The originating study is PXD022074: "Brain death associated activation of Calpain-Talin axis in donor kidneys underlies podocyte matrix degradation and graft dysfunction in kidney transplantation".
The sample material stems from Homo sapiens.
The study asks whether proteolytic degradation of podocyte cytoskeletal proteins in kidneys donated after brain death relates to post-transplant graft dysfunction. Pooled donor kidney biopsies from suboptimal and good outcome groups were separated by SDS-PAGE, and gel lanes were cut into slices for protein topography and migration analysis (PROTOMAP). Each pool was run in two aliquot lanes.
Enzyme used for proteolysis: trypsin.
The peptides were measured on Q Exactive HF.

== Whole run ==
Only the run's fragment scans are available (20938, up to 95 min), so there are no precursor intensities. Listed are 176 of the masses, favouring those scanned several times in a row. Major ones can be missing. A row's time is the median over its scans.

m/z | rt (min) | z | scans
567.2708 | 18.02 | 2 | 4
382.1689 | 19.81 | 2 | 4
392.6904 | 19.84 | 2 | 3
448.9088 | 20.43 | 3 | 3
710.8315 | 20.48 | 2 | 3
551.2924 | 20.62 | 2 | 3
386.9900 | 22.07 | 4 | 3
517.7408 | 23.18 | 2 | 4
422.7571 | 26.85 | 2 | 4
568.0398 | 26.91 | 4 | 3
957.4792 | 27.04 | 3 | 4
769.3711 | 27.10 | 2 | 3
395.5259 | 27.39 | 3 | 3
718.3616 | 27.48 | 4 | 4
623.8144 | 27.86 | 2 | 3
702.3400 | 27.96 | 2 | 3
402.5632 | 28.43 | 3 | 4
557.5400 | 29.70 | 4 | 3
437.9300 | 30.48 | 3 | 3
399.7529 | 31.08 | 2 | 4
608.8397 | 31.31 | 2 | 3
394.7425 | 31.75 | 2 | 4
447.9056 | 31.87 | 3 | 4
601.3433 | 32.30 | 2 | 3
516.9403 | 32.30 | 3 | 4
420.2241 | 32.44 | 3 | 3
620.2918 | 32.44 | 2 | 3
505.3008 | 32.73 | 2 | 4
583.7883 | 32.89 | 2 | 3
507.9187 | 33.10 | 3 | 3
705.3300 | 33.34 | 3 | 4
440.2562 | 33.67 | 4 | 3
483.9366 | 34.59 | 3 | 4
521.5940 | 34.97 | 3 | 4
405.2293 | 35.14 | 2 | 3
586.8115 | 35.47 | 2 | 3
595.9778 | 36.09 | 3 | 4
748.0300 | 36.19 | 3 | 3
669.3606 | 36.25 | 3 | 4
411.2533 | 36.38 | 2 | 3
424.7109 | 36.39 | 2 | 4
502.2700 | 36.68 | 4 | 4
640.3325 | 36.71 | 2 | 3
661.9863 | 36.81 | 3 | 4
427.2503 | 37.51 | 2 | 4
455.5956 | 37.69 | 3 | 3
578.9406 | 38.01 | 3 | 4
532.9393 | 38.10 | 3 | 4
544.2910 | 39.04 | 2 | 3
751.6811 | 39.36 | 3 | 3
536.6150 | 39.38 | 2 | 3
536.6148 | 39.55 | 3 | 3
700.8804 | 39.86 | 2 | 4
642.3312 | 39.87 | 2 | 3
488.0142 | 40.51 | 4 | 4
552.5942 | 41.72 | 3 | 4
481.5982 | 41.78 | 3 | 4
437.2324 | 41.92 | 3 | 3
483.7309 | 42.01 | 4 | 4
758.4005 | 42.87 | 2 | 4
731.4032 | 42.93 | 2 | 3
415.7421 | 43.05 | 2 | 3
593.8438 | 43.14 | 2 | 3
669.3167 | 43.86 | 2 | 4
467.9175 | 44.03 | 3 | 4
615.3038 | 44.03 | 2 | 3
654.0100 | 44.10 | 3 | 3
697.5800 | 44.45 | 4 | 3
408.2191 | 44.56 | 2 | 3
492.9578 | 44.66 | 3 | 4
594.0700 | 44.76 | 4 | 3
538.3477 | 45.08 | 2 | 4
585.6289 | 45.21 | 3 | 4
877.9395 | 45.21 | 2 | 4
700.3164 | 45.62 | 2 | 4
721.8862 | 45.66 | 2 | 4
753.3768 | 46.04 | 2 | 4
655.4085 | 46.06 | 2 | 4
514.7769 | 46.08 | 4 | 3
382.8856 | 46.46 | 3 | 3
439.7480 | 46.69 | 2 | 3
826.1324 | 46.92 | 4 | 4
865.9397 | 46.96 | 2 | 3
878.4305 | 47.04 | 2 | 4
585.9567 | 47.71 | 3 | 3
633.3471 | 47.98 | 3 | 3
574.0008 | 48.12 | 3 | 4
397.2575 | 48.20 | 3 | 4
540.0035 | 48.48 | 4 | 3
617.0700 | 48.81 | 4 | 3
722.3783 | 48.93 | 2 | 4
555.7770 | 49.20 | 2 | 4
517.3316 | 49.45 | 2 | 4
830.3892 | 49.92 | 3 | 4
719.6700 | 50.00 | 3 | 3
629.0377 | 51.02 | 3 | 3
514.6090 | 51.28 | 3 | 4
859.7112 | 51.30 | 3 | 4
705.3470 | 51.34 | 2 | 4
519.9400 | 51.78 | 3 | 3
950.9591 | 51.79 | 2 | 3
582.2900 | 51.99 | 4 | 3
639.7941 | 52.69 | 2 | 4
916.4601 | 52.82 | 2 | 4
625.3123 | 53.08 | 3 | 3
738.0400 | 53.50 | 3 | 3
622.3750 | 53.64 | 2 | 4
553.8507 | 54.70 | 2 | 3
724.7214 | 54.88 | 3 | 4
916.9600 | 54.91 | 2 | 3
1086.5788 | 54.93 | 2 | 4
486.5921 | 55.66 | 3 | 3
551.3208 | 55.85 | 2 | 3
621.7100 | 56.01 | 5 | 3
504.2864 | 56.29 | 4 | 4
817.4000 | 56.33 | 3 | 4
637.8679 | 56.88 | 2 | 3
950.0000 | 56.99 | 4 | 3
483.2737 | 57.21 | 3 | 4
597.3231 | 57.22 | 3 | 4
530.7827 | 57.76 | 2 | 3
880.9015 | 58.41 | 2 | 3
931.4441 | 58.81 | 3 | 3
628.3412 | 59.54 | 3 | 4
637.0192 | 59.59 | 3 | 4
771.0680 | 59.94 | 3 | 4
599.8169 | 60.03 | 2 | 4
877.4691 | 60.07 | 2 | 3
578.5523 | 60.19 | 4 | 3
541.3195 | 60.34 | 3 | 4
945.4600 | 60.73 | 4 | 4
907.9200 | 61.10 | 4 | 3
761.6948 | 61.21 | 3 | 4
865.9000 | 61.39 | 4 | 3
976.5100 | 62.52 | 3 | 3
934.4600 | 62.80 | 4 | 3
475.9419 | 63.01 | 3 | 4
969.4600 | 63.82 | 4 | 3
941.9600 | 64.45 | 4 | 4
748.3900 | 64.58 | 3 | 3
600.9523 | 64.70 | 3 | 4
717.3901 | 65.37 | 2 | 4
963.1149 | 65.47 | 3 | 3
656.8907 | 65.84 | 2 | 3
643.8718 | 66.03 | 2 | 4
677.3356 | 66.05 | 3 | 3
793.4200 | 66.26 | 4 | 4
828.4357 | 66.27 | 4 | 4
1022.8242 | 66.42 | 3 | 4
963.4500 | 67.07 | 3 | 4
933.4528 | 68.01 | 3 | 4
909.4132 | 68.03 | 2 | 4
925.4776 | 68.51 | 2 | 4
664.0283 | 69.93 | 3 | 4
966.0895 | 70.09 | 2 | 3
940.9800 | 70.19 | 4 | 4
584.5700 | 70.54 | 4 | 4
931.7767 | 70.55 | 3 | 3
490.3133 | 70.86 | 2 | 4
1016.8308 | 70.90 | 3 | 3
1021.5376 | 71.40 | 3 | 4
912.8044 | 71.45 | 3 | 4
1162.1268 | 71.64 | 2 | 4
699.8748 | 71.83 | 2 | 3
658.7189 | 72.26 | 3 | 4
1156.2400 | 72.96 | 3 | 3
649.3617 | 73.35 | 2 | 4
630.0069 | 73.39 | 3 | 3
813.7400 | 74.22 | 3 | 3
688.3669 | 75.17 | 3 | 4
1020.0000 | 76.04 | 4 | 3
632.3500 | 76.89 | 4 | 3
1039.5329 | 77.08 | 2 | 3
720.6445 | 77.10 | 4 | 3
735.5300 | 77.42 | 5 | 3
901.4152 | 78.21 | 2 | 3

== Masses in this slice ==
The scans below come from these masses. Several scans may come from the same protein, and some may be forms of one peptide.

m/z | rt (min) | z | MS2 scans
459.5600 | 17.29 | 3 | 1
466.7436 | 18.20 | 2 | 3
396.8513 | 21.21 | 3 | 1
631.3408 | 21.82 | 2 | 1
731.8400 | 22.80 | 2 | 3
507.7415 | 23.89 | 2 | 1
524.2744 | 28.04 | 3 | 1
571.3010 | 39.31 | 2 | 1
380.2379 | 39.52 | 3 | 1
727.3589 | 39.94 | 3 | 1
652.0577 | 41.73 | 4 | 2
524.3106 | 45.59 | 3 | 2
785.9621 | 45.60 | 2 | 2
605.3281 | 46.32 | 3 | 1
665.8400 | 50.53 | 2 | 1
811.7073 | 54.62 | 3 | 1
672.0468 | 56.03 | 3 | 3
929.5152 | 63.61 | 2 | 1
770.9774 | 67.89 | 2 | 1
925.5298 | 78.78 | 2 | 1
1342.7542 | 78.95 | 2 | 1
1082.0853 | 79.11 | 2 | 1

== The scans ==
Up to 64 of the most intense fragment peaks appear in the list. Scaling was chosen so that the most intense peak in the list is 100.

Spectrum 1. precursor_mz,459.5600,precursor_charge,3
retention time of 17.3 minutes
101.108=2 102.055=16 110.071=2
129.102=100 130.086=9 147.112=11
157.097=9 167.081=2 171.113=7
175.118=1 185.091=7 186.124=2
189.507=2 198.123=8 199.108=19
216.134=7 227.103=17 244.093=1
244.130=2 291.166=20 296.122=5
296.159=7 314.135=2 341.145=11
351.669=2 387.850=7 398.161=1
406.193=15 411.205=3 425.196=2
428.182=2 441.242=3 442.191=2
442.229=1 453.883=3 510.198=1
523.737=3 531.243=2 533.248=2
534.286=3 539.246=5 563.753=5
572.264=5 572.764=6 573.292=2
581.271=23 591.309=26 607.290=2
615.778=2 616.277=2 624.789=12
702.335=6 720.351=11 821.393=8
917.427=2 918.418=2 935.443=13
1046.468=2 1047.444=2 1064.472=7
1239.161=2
Peptide candidates:
1. KSPENTEGKDGSK [secure]
Protein: High mobility group nucleosome-binding domain-containing protein 3 (HMGN3, Q15651)
Assignments:
  147.112 y1
  291.166 y3
  406.193 y4
  534.286 y5
  591.309 y6
  296.159 y6(2+)
  720.351 y7
  821.393 y8
  411.205 y8(2+)
  935.443 y9
  1064.472 y10
  581.271 y11(2+)
  387.850 y11(3+)
  624.789 y12(2+)
  216.134 b2
  157.097 b3(2+)
  442.229 b4
  572.264 b11(2+)
  615.778 b12(2+)
  129.102 y1-H2O
  130.086 y1-NH3
  573.292 y6-H2O
  702.335 y7-H2O
  351.669 y7-H2O(2+)
  917.427 y9-H2O
  918.418 y9-NH3
  1046.468 y10-H2O
  1047.444 y10-NH3
  523.737 y10-H2O(2+)
  572.764 y11-NH3(2+)
  616.277 y12-NH3(2+)
  198.123 b2-H2O
  199.108 b2-NH3
  425.196 b4-NH3
  539.246 b5-NH3
  563.753 b11-NH3(2+)
  101.108 a1
  453.883 p-NH3(3+)
  167.081 internal SP-H2O
  185.091 internal SP
  186.124 internal GK
  227.103 internal PE
  244.093 internal EN
  244.130 internal KD
  296.122 internal SPE-H2O
  314.135 internal SPE
  341.145 internal PEN
  442.191 internal PENT
  102.055 imm(E)

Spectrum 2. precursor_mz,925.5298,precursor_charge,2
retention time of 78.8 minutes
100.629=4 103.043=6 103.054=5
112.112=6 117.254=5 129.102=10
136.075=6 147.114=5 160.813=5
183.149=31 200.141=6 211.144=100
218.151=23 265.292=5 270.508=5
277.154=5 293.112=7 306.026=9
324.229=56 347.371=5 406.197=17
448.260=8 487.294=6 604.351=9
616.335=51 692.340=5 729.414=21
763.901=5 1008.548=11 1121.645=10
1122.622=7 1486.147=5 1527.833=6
Peptide candidates:
1. (+26.02)-IAIYELLFKEGVMVAK [probable]
Protein: Small ribosomal subunit protein eS10 (RPS10, P46783)
Assignments:
  147.114 y1
  218.151 y2
  448.260 y4
  604.351 y6
  1008.548 y9
  1121.645 y10
  211.144 b2
  324.229 b3
  487.294 b4
  616.335 b5
  729.414 b6
  129.102 y1-H2O
  200.141 y2-H2O
  112.112 a1
  183.149 a2
  277.154 internal IY
  293.112 internal YE
  406.197 internal IYE
  136.075 imm(Y)

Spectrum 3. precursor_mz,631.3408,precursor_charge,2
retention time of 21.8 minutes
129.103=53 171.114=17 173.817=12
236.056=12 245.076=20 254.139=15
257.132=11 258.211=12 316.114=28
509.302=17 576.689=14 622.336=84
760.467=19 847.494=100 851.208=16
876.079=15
Peptide candidates:
1. EDAVSKEVTRK [probable]
Protein: Translocon-associated protein subunit gamma (SSR3, Q9UNL2)
Assignments:
  760.467 y6
  847.494 y7
  509.302 y9(2+)
  245.076 b2
  316.114 b3
  129.103 y1-H2O
  622.336 p-H2O(2+)
  171.114 internal AV

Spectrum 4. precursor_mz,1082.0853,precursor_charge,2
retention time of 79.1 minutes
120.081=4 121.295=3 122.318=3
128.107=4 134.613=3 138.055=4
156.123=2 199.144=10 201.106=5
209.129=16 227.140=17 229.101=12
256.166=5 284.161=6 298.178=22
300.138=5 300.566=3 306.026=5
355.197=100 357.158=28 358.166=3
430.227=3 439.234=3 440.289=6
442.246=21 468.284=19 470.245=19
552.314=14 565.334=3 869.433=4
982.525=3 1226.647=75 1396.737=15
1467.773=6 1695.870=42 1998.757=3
Peptide candidates:
1. (+42.01)-IAAGLPMAGIPFLTTDLTYR [probable]
Protein: Transmembrane protein 126A (TMEM126A, Q9H061)
Assignments:
  439.234 y3
  552.314 y4
  869.433 y7
  982.525 y8
  1226.647 y10
  1396.737 y12
  1467.773 y13
  1695.870 y15
  227.140 b2
  298.178 b3
  355.197 b4
  468.284 b5
  565.334 b6
  209.129 b2-H2O
  128.107 a1
  199.144 a2
  440.289 a5
  201.106 internal PM-CO
  229.101 internal PM
  300.138 internal PMA
  357.158 internal PMAG
  470.245 internal PMAGI
  120.081 imm(F)

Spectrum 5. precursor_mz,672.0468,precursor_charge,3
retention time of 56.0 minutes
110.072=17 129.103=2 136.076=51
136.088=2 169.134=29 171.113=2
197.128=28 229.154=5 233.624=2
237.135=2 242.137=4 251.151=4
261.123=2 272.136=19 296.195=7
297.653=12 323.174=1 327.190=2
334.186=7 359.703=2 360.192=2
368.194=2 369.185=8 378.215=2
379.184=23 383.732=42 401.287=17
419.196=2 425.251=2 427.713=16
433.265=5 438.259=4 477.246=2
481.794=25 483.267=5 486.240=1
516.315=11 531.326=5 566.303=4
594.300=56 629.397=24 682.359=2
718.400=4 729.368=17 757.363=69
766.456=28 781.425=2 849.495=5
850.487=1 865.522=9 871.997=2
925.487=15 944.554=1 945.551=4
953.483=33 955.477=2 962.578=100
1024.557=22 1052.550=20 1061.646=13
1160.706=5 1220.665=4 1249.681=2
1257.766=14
Peptide candidates:
1. RDPPQYPVVPVHLDRII [secure]
Protein: Non-secretory ribonuclease (RNASE2, P10153)
Assignments:
  401.287 y3
  516.315 y4
  629.397 y5
  766.456 y6
  383.732 y6(2+)
  865.522 y7
  433.265 y7(2+)
  962.578 y8
  481.794 y8(2+)
  1061.646 y9
  531.326 y9(2+)
  1160.706 y10
  1257.766 y11
  871.997 y15(2+)
  272.136 b2
  369.185 b3
  233.624 b4(2+)
  594.300 b5
  297.653 b5(2+)
  757.363 b6
  379.184 b6(2+)
  427.713 b7(2+)
  953.483 b8
  477.246 b8(2+)
  1052.550 b9
  945.551 y8-NH3
  419.196 b7-NH3(2+)
  566.303 b10-H2O(2+)
  729.368 a6
  925.487 a8
  1024.557 a9
  169.134 internal PV-CO
  197.128 internal PV
  237.135 internal VH
  251.151 internal HL
  261.123 internal YP
  296.195 internal PVV
  334.186 internal PVH
  360.192 internal YPV
  682.359 internal PPQYPV
  718.400 internal PVHLDR
  110.072 imm(H)
  136.076 imm(Y)

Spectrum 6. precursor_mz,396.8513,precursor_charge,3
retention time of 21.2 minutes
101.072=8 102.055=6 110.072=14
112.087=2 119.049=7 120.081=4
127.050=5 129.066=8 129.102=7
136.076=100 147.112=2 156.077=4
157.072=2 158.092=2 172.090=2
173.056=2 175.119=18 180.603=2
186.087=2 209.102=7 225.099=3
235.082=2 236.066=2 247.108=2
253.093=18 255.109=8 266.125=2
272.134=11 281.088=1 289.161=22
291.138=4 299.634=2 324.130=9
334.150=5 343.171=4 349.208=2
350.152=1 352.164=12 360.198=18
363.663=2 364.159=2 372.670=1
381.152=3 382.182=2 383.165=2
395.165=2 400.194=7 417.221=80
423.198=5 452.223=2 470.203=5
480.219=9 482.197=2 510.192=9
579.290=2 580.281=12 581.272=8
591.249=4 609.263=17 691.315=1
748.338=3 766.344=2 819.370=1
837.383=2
Peptide candidates:
1. VDHAGEYGANR [secure]
Protein: NADPH-dependent 3-demethoxyubiquinone 3-hydroxylase, mitochondrial (COQ7, Q99807)
Assignments:
  175.119 y1
  289.161 y2
  360.198 y3
  180.603 y3(2+)
  417.221 y4
  580.281 y5
  766.344 y7
  837.383 y8
  352.164 b3
  423.198 b4
  480.219 b5
  609.263 b6
  158.092 y1-NH3
  272.134 y2-NH3
  343.171 y3-NH3
  172.090 y3-NH3(2+)
  400.194 y4-NH3
  691.315 y6-H2O
  748.338 y7-H2O
  819.370 y8-H2O
  334.150 b3-H2O
  591.249 b6-H2O
  452.223 a5
  101.072 internal AG-CO
  129.066 internal AG
  186.087 internal AN
  209.102 internal HA
  225.099 internal DH-CO
  253.093 internal DH
  266.125 internal HAG
  324.130 internal DHA
  381.152 internal DHAG
  395.165 internal HAGE
  102.055 imm(E)
  110.072 imm(H)
  112.087 imm(R-NH3)
  136.076 imm(Y)

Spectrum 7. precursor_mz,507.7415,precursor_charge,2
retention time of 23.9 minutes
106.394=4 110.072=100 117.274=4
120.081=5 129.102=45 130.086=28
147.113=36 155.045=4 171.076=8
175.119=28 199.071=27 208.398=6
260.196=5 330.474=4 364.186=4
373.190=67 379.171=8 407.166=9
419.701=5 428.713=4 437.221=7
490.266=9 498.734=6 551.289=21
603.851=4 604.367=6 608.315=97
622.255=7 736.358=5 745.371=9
Peptide candidates:
1. (+26.02)-DGAHGSAAFR [probable]
Protein: Gamma-glutamylaminecyclotransferase (GGACT, Q9BVM4)
Assignments:
  175.119 y1
  551.289 y5
  608.315 y6
  745.371 y7
  373.190 y7(2+)
  437.221 y9(2+)
  199.071 b2
  407.166 b4
  622.255 b7
  364.186 y7-H2O(2+)
  171.076 a2
  379.171 a4
  498.734 p-H2O(2+)
  110.072 imm(H)
  120.081 imm(F)

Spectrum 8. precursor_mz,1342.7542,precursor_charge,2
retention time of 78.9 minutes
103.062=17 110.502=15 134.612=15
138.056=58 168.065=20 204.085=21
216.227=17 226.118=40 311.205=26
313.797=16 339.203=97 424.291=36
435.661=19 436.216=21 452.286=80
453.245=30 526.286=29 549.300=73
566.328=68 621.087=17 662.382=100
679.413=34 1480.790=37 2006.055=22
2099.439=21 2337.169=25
Peptide candidates:
1. LNPGALLPVLTDPALNDLYVISTFK [uncertain]
Protein: Thrombospondin-4 (THBS4, P35443), if the peptide is right
Assignments:
  1480.790 y13
  2006.055 y18
  453.245 b5
  566.328 b6
  679.413 b7
  436.216 b5-NH3
  549.300 b6-NH3
  662.382 b7-NH3
  226.118 internal PGA
  339.203 internal PGAL
  452.286 internal PGALL
  526.286 internal PVLTD

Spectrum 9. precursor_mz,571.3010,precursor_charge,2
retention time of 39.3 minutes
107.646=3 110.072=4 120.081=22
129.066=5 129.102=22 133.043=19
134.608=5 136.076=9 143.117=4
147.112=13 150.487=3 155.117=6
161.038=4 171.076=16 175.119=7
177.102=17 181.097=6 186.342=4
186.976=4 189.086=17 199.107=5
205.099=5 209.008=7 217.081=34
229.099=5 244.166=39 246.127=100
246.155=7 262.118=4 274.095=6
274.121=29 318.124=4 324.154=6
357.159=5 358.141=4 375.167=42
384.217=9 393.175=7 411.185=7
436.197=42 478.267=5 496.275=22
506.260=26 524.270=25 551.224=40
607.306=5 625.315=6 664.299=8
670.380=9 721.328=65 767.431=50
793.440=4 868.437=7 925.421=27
Peptide candidates:
1. C(+57.02)LTPPESIPK [secure]
Protein: N-acetylgalactosamine-6-sulfatase (GALNS, P34059)
Assignments:
  147.112 y1
  244.166 y2
  670.380 y6
  767.431 y7
  384.217 y7(2+)
  274.121 b2
  375.167 b3
  129.102 y1-H2O
  357.159 b3-H2O
  133.043 a1
  246.127 a2
  324.154 internal PPE
  411.185 internal PPES
  524.270 internal PPESI
Probably mixed in: TDGFGIDTC(+57.02)R, charge 2, m/z 571.25; its peaks: y1 175.119, b2 217.081, y3 436.197, y4 551.224, y6 721.328, y8 925.421

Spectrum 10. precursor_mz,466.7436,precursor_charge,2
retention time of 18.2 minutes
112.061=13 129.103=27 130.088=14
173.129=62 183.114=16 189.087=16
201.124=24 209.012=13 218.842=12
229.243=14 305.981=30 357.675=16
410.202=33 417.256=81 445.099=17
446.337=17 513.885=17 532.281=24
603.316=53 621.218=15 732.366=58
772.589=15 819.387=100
Peptide candidates:
1. LSEADNRK [secure]
Protein: Translocon-associated protein subunit gamma (SSR3, Q9UNL2)
Assignments:
  417.256 y3
  532.281 y4
  603.316 y5
  732.366 y6
  819.387 y7
  410.202 y7(2+)
  201.124 b2
  129.103 y1-H2O
  130.088 y1-NH3
  357.675 y6-H2O(2+)
  183.114 b2-H2O
  173.129 a2

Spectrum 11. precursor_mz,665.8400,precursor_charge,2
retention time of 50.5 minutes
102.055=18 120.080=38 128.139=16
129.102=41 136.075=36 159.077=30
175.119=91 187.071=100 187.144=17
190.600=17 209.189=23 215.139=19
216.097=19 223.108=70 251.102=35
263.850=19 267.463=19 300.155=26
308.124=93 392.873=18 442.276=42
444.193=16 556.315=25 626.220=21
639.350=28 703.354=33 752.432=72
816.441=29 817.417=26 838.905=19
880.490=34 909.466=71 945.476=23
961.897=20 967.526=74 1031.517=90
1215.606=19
Peptide candidates:
1. DALSQLM(+15.99)NGPIR [secure]
Protein: Retinoid-inducible serine carboxypeptidase (SCPEP1, Q9HB40)
Assignments:
  175.119 y1
  442.276 y4
  556.315 y5
  703.354 y6
  816.441 y7
  187.071 b2
  300.155 b3
  967.526 y9-CH4SO
  159.077 a2

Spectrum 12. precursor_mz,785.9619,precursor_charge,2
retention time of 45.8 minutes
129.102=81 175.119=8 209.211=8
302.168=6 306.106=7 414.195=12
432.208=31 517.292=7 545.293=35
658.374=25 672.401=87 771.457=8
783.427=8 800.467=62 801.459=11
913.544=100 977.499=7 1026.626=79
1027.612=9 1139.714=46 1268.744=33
Peptide candidates:
1. SSKELLLQPVTISR [secure]
Protein: Actin-related protein 2/3 complex subunit 4 (ARPC4, P59998)
Assignments:
  175.119 y1
  672.401 y6
  800.467 y7
  913.544 y8
  1026.626 y9
  1139.714 y10
  1268.744 y11
  432.208 b4
  545.293 b5
  658.374 b6
  771.457 b7
  783.427 y7-NH3
  414.195 b4-H2O
  302.168 internal TIS

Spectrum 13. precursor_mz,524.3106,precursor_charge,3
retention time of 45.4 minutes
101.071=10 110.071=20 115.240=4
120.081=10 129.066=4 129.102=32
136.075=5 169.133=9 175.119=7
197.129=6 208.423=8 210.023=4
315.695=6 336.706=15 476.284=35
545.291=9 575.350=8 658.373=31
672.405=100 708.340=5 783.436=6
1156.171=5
The same neutral mass as scan 12, at another charge and at about the same time. Recurring here: that scan's b5, b6, y1 and y6.
Peptide candidates:
1. SSKELLLQPVTISR [probable]
Protein: Actin-related protein 2/3 complex subunit 4 (ARPC4, P59998)
Assignments:
  175.119 y1
  476.284 y4
  575.350 y5
  672.405 y6
  336.706 y6(2+)
  545.291 b5
  658.373 b6
  783.436 y7-NH3
  169.133 internal PV-CO
  197.129 internal PV
  101.071 imm(Q)

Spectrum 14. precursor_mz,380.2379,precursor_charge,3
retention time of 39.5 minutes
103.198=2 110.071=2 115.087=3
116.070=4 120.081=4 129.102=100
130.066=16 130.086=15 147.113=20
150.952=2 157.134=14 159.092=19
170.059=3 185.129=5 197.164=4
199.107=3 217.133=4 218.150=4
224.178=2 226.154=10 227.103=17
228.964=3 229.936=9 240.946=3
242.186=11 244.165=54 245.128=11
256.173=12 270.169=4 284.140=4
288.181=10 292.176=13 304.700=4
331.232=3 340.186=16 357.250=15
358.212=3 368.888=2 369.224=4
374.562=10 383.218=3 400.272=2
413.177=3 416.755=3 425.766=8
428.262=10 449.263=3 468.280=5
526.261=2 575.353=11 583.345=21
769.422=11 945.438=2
Peptide candidates:
1. KLKWPELPK [secure]
Protein: Retinoid-inducible serine carboxypeptidase (SCPEP1, Q9HB40)
Assignments:
  147.113 y1
  244.165 y2
  357.250 y3
  583.345 y5
  292.176 y5(2+)
  769.422 y6
  449.263 y7(2+)
  242.186 b2
  129.102 y1-H2O
  130.086 y1-NH3
  226.154 y2-H2O
  468.280 y4-H2O
  224.178 b2-H2O
  270.169 b4-NH3(2+)
  383.218 b6-NH3(2+)
  374.562 p-NH3(3+)
  340.186 internal PEL
  428.262 internal LKW
  159.092 imm(W)

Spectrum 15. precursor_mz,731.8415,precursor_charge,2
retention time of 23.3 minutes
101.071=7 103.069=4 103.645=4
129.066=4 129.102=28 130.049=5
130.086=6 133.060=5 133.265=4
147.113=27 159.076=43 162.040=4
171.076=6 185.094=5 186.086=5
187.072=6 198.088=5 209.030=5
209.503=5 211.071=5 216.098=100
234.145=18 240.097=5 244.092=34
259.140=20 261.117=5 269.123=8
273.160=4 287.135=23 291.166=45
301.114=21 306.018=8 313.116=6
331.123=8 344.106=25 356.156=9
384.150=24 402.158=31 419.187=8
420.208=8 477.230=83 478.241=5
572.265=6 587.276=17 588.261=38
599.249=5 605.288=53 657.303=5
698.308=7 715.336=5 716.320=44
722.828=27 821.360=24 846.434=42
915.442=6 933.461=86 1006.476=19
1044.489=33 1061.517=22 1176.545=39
Peptide candidates:
1. TGGADQSLQQGEGSK [secure]
Protein: Signal recognition particle 19 kDa protein (SRP19, P09132)
Assignments:
  147.113 y1
  234.145 y2
  291.166 y3
  420.208 y4
  477.230 y5
  605.288 y6
  846.434 y8
  933.461 y9
  1061.517 y10
  1176.545 y11
  159.076 b2
  216.098 b3
  287.135 b4
  402.158 b5
  129.102 y1-H2O
  130.086 y1-NH3
  587.276 y6-H2O
  588.261 y6-NH3
  715.336 y7-H2O
  716.320 y7-NH3
  1044.489 y10-NH3
  198.088 b3-H2O
  269.123 b4-H2O
  384.150 b5-H2O
  259.140 a4
  129.066 internal GA
  186.086 internal QG
  187.072 internal AD
  244.092 internal DQ
  301.114 internal GGAD
  313.116 internal DQS-H2O
  331.123 internal DQS
  101.071 imm(Q)

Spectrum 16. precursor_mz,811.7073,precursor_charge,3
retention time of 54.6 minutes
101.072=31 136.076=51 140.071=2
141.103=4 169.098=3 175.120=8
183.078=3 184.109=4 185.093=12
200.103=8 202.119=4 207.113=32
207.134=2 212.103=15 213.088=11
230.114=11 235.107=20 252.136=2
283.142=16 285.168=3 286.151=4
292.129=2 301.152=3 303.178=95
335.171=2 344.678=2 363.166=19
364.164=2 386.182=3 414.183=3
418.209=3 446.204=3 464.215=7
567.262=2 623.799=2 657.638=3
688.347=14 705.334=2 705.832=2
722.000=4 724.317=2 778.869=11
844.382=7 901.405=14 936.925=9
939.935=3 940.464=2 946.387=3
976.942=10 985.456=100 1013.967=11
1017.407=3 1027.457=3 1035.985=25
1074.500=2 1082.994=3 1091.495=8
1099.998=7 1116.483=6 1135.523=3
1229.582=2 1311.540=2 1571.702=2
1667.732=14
Peptide candidates:
1. YAQTPANMFYIVAC(+57.02)DNRDQR [secure]
Protein: Non-secretory ribonuclease (RNASE2, P10153)
Assignments:
  175.120 y1
  303.178 y2
  418.209 y3
  688.347 y5
  344.678 y5(2+)
  567.262 y9(2+)
  623.799 y10(2+)
  705.334 y11(2+)
  778.869 y12(2+)
  844.382 y13(2+)
  901.405 y14(2+)
  936.925 y15(2+)
  985.456 y16(2+)
  1035.985 y17(2+)
  1099.998 y18(2+)
  1135.523 y19(2+)
  235.107 b2
  363.166 b3
  464.215 b4
  285.168 y2-H2O
  286.151 y2-NH3
  946.387 y7-NH3
  1017.407 y8-NH3
  1116.483 y9-NH3
  1229.582 y10-NH3
  976.942 y16-NH3(2+)
  1027.457 y17-NH3(2+)
  1091.495 y18-NH3(2+)
  446.204 b4-H2O
  207.113 a2
  335.171 a3
  141.103 internal PA-CO
  169.098 internal PA
  200.103 internal AQ
  202.119 internal QT-CO
  212.103 internal QT-H2O
  230.114 internal QT
  283.142 internal PAN
  301.152 internal AQT
  414.183 internal PANM
  724.317 internal PANMFY
  101.072 imm(Q)
  136.076 imm(Y)
  705.832 y11(2+) 13C

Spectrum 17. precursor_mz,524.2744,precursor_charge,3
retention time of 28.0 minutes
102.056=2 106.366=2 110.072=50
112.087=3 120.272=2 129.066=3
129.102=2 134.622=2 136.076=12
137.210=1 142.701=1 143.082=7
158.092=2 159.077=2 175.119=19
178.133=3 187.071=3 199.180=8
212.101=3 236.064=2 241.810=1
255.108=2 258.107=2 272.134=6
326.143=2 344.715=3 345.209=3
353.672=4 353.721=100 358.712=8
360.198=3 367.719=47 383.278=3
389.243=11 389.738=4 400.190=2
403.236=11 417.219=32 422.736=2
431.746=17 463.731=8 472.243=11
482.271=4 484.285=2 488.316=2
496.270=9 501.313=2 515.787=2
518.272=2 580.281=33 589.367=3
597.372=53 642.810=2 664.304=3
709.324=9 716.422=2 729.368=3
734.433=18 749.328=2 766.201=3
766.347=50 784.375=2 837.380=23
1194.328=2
Against scan 6, this peptide measures about 382.27 Da heavier. Shared peaks include that scan's y1, y3, y4, y5, y7 and y8. Moved by the same mass: scan 6's b3 to 734.433 (b6 here).
Peptide candidates:
1. IIRVDHAGEYGANR [secure]
Protein: NADPH-dependent 3-demethoxyubiquinone 3-hydroxylase, mitochondrial (COQ7, Q99807)
Assignments:
  175.119 y1
  360.198 y3
  417.219 y4
  580.281 y5
  709.324 y6
  766.347 y7
  837.380 y8
  729.368 y13(2+)
  383.278 b3
  597.372 b5
  734.433 b6
  367.719 b6(2+)
  403.236 b7(2+)
  431.746 b8(2+)
  496.270 b9(2+)
  158.092 y1-NH3
  272.134 y2-NH3
  400.190 y4-NH3
  749.328 y7-NH3
  664.304 y12-NH3(2+)
  716.422 b6-H2O
  358.712 b6-H2O(2+)
  422.736 b8-H2O(2+)
  199.180 a2
  518.272 p-H2O(3+)
  129.066 internal AG
  159.077 internal GE-CO
  187.071 internal GE
  258.107 internal AGE
  484.285 internal IRVD
  102.056 imm(E)
  110.072 imm(H)
  112.087 imm(R-NH3)
  136.076 imm(Y)

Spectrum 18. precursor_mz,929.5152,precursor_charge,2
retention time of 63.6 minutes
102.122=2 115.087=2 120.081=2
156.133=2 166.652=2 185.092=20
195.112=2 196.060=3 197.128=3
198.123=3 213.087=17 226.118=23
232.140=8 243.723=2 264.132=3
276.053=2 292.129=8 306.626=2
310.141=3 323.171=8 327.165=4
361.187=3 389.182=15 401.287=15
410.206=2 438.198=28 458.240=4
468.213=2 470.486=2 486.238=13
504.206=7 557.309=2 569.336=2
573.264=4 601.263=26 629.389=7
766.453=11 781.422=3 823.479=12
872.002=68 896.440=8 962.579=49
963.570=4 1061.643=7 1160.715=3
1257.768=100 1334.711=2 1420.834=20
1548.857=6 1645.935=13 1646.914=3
Against scan 5, the neutral mass is about 156.10 Da lighter. Recurring here: that scan's y3, y6, y8, y9, y10, y11 and y15(2+). Shifted by that mass: that scan's b3 to 213.087 (b2 here), b5 to 438.198 (b4 here), b6 to 601.263 (b5 here), b9 to 896.440 (b8 here).
Peptide candidates:
1. DPPQYPVVPVHLDRII [secure]
Protein: Non-secretory ribonuclease (RNASE2, P10153)
Assignments:
  401.287 y3
  766.453 y6
  962.579 y8
  1061.643 y9
  1160.715 y10
  1257.768 y11
  1420.834 y12
  1645.935 y14
  823.479 y14(2+)
  872.002 y15(2+)
  213.087 b2
  310.141 b3
  438.198 b4
  601.263 b5
  896.440 b8
  292.129 b3-H2O
  185.092 a2
  410.206 a4
  573.264 a5
  195.112 internal PP
  197.128 internal PV
  198.123 internal PQ-CO
  226.118 internal PQ
  323.171 internal PPQ
  389.182 internal PQY
  486.238 internal PPQY

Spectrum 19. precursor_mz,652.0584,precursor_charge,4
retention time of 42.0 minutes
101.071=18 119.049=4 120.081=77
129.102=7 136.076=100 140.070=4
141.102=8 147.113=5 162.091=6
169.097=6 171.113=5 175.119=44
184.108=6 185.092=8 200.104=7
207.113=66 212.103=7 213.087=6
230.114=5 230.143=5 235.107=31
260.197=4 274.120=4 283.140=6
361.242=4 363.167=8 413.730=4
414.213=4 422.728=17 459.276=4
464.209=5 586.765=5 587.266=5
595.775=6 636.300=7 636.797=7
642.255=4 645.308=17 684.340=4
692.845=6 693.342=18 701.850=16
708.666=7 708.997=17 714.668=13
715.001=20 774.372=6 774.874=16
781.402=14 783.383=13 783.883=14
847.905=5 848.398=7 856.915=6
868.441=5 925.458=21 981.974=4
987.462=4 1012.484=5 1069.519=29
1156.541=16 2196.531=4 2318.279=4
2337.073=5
Relative to scan 16, this peptide measures about 172.10 Da heavier. The peaks in common include scan 16's b2, b3, b4 and y1. Moved by the same mass, divided by the ion's charge: scan 16's y14(2+) to 987.462 (y15(2+) here).
Peptide candidates:
1. YAQTPANM(+15.99)FYIVAC(+57.02)DNRDQRR [secure]
Protein: Non-secretory ribonuclease (RNASE2, P10153)
Assignments:
  175.119 y1
  459.276 y3
  230.143 y3(2+)
  422.728 y6(2+)
  595.775 y9(2+)
  645.308 y10(2+)
  701.850 y11(2+)
  783.383 y12(2+)
  856.915 y13(2+)
  987.462 y15(2+)
  714.668 y17(3+)
  235.107 b2
  363.167 b3
  464.209 b4
  414.213 y6-NH3(2+)
  586.765 y9-H2O(2+)
  587.266 y9-NH3(2+)
  636.300 y10-H2O(2+)
  636.797 y10-NH3(2+)
  692.845 y11-H2O(2+)
  693.342 y11-NH3(2+)
  774.372 y12-H2O(2+)
  774.874 y12-NH3(2+)
  847.905 y13-H2O(2+)
  848.398 y13-NH3(2+)
  207.113 a2
  141.102 internal PA-CO
  169.097 internal PA
  171.113 internal VA
  200.104 internal AQ
  212.103 internal QT-H2O
  230.114 internal QT
  283.140 internal PAN
  101.071 imm(Q)
  120.081 imm(F)
  136.076 imm(Y)
  715.001 y17(3+) 13C
  783.883 y12(2+) 13C

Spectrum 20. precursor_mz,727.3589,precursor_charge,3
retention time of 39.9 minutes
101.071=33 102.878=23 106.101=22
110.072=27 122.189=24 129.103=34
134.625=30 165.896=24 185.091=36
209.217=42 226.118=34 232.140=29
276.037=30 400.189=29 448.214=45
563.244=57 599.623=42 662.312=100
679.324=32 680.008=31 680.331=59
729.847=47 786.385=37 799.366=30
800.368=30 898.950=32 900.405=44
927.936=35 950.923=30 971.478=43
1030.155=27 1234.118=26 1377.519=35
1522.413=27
Peptide candidates:
1. AAPSGPQLTSEQLTHVDSEGR [secure]
Protein: Molybdenum cofactor biosynthesis protein 1 (MOCS1, Q9NZB8)
Assignments:
  232.140 y2
  448.214 y4
  563.244 y5
  662.312 y6
  799.366 y7
  400.189 y7(2+)
  900.405 y8
  679.324 y12(2+)
  729.847 y13(2+)
  786.385 y14(2+)
  898.950 y16(2+)
  185.091 internal PS
  226.118 internal PQ
  101.071 imm(Q)
  110.072 imm(H)
  800.368 y7 13C

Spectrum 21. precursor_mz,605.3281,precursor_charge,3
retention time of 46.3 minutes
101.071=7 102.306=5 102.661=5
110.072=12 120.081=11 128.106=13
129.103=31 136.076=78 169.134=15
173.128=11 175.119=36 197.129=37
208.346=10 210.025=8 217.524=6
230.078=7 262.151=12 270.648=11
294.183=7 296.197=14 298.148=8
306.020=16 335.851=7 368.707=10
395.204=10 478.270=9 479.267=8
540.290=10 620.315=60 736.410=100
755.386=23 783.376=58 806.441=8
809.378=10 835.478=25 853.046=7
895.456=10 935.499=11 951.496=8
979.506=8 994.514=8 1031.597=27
Peptide candidates:
1. (+26.02)-RDPPQYPVVPVHLDR [probable]
Protein: Non-secretory ribonuclease (RNASE2, P10153)
Assignments:
  175.119 y1
  540.290 y4
  270.648 y4(2+)
  736.410 y6
  368.707 y6(2+)
  835.478 y7
  1031.597 y9
  298.148 b2
  395.204 b3
  620.315 b5
  783.376 b6
  979.506 b8
  755.386 a6
  169.134 internal PV-CO
  197.129 internal PV
  296.197 internal PVV
  101.071 imm(Q)
  110.072 imm(H)
  136.076 imm(Y)

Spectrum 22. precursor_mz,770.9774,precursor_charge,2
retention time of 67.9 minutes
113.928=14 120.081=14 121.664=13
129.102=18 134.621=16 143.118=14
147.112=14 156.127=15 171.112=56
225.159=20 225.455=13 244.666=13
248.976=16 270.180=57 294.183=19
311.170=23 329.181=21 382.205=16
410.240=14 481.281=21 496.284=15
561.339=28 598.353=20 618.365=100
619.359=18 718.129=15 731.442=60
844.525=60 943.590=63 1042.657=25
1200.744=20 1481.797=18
Peptide candidates:
1. VAVASAVVLLGPVAFK [secure]
Protein: Molybdenum cofactor biosynthesis protein 1 (MOCS1, Q9NZB8)
Assignments:
  147.112 y1
  294.183 y2
  561.339 y5
  618.365 y6
  731.442 y7
  844.525 y8
  943.590 y9
  1042.657 y10
  1200.744 y12
  171.112 b2
  270.180 b3
  598.353 b7
  129.102 y1-H2O
  410.240 b5-H2O
  481.281 b6-H2O
  143.118 a2
  329.181 internal AVAS
  120.081 imm(F)

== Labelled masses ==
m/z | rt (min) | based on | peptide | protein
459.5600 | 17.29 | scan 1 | KSPENTEGKDGSK | HMGN3
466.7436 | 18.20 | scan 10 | LSEADNRK | SSR3
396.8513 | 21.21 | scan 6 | VDHAGEYGANR | COQ7
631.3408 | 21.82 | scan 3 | EDAVSKEVTRK | SSR3
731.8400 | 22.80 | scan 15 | TGGADQSLQQGEGSK | SRP19
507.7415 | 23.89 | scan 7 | (+26.02)-DGAHGSAAFR | GGACT
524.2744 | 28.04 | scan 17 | IIRVDHAGEYGANR | COQ7
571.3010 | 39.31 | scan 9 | C(+57.02)LTPPESIPK | GALNS
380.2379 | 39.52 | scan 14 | KLKWPELPK | SCPEP1
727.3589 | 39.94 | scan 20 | AAPSGPQLTSEQLTHVDSEGR | MOCS1
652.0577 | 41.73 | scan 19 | YAQTPANM(+15.99)FYIVAC(+57.02)DNRDQRR | RNASE2
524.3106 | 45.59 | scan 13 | SSKELLLQPVTISR | ARPC4
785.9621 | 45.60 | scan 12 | SSKELLLQPVTISR | ARPC4
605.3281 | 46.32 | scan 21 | (+26.02)-RDPPQYPVVPVHLDR | RNASE2
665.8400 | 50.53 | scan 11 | DALSQLM(+15.99)NGPIR | SCPEP1
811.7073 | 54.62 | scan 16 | YAQTPANMFYIVAC(+57.02)DNRDQR | RNASE2
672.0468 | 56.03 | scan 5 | RDPPQYPVVPVHLDRII | RNASE2
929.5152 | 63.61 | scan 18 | DPPQYPVVPVHLDRII | RNASE2
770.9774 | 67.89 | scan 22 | VAVASAVVLLGPVAFK | MOCS1
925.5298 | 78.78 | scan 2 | (+26.02)-IAIYELLFKEGVMVAK | RPS10
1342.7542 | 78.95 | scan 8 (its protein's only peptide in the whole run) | LNPGALLPVLTDPALNDLYVISTFK (uncertain) | THBS4, if the peptide is right (rests on one peptide)
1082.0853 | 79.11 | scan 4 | (+42.01)-IAAGLPMAGIPFLTTDLTYR | TMEM126A

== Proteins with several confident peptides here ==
- Scans 3 and 10: 2 peptides of Translocon-associated protein subunit gamma (SSR3, Q9UNL2). These scans cover residues 93-111 of its 185 residues.
- Scans 5, 16, 18, 19 and 21: 5 peptides of Non-secretory ribonuclease (RNASE2, P10153). These scans cover residues 125-161 of its 161 residues.
- Scans 6 and 17: 2 peptides of NADPH-dependent 3-demethoxyubiquinone 3-hydroxylase, mitochondrial (COQ7, Q99807). These scans cover residues 52-65 of its 217 residues.
- Scans 11 and 14: 2 peptides of Retinoid-inducible serine carboxypeptidase (SCPEP1, Q9HB40). These scans cover residues 307-318 and 385-393 of its 452 residues.
- Scans 20 and 22: 2 peptides of Molybdenum cofactor biosynthesis protein 1 (MOCS1, Q9NZB8). These scans cover residues 470-490 and 505-520 of its 636 residues.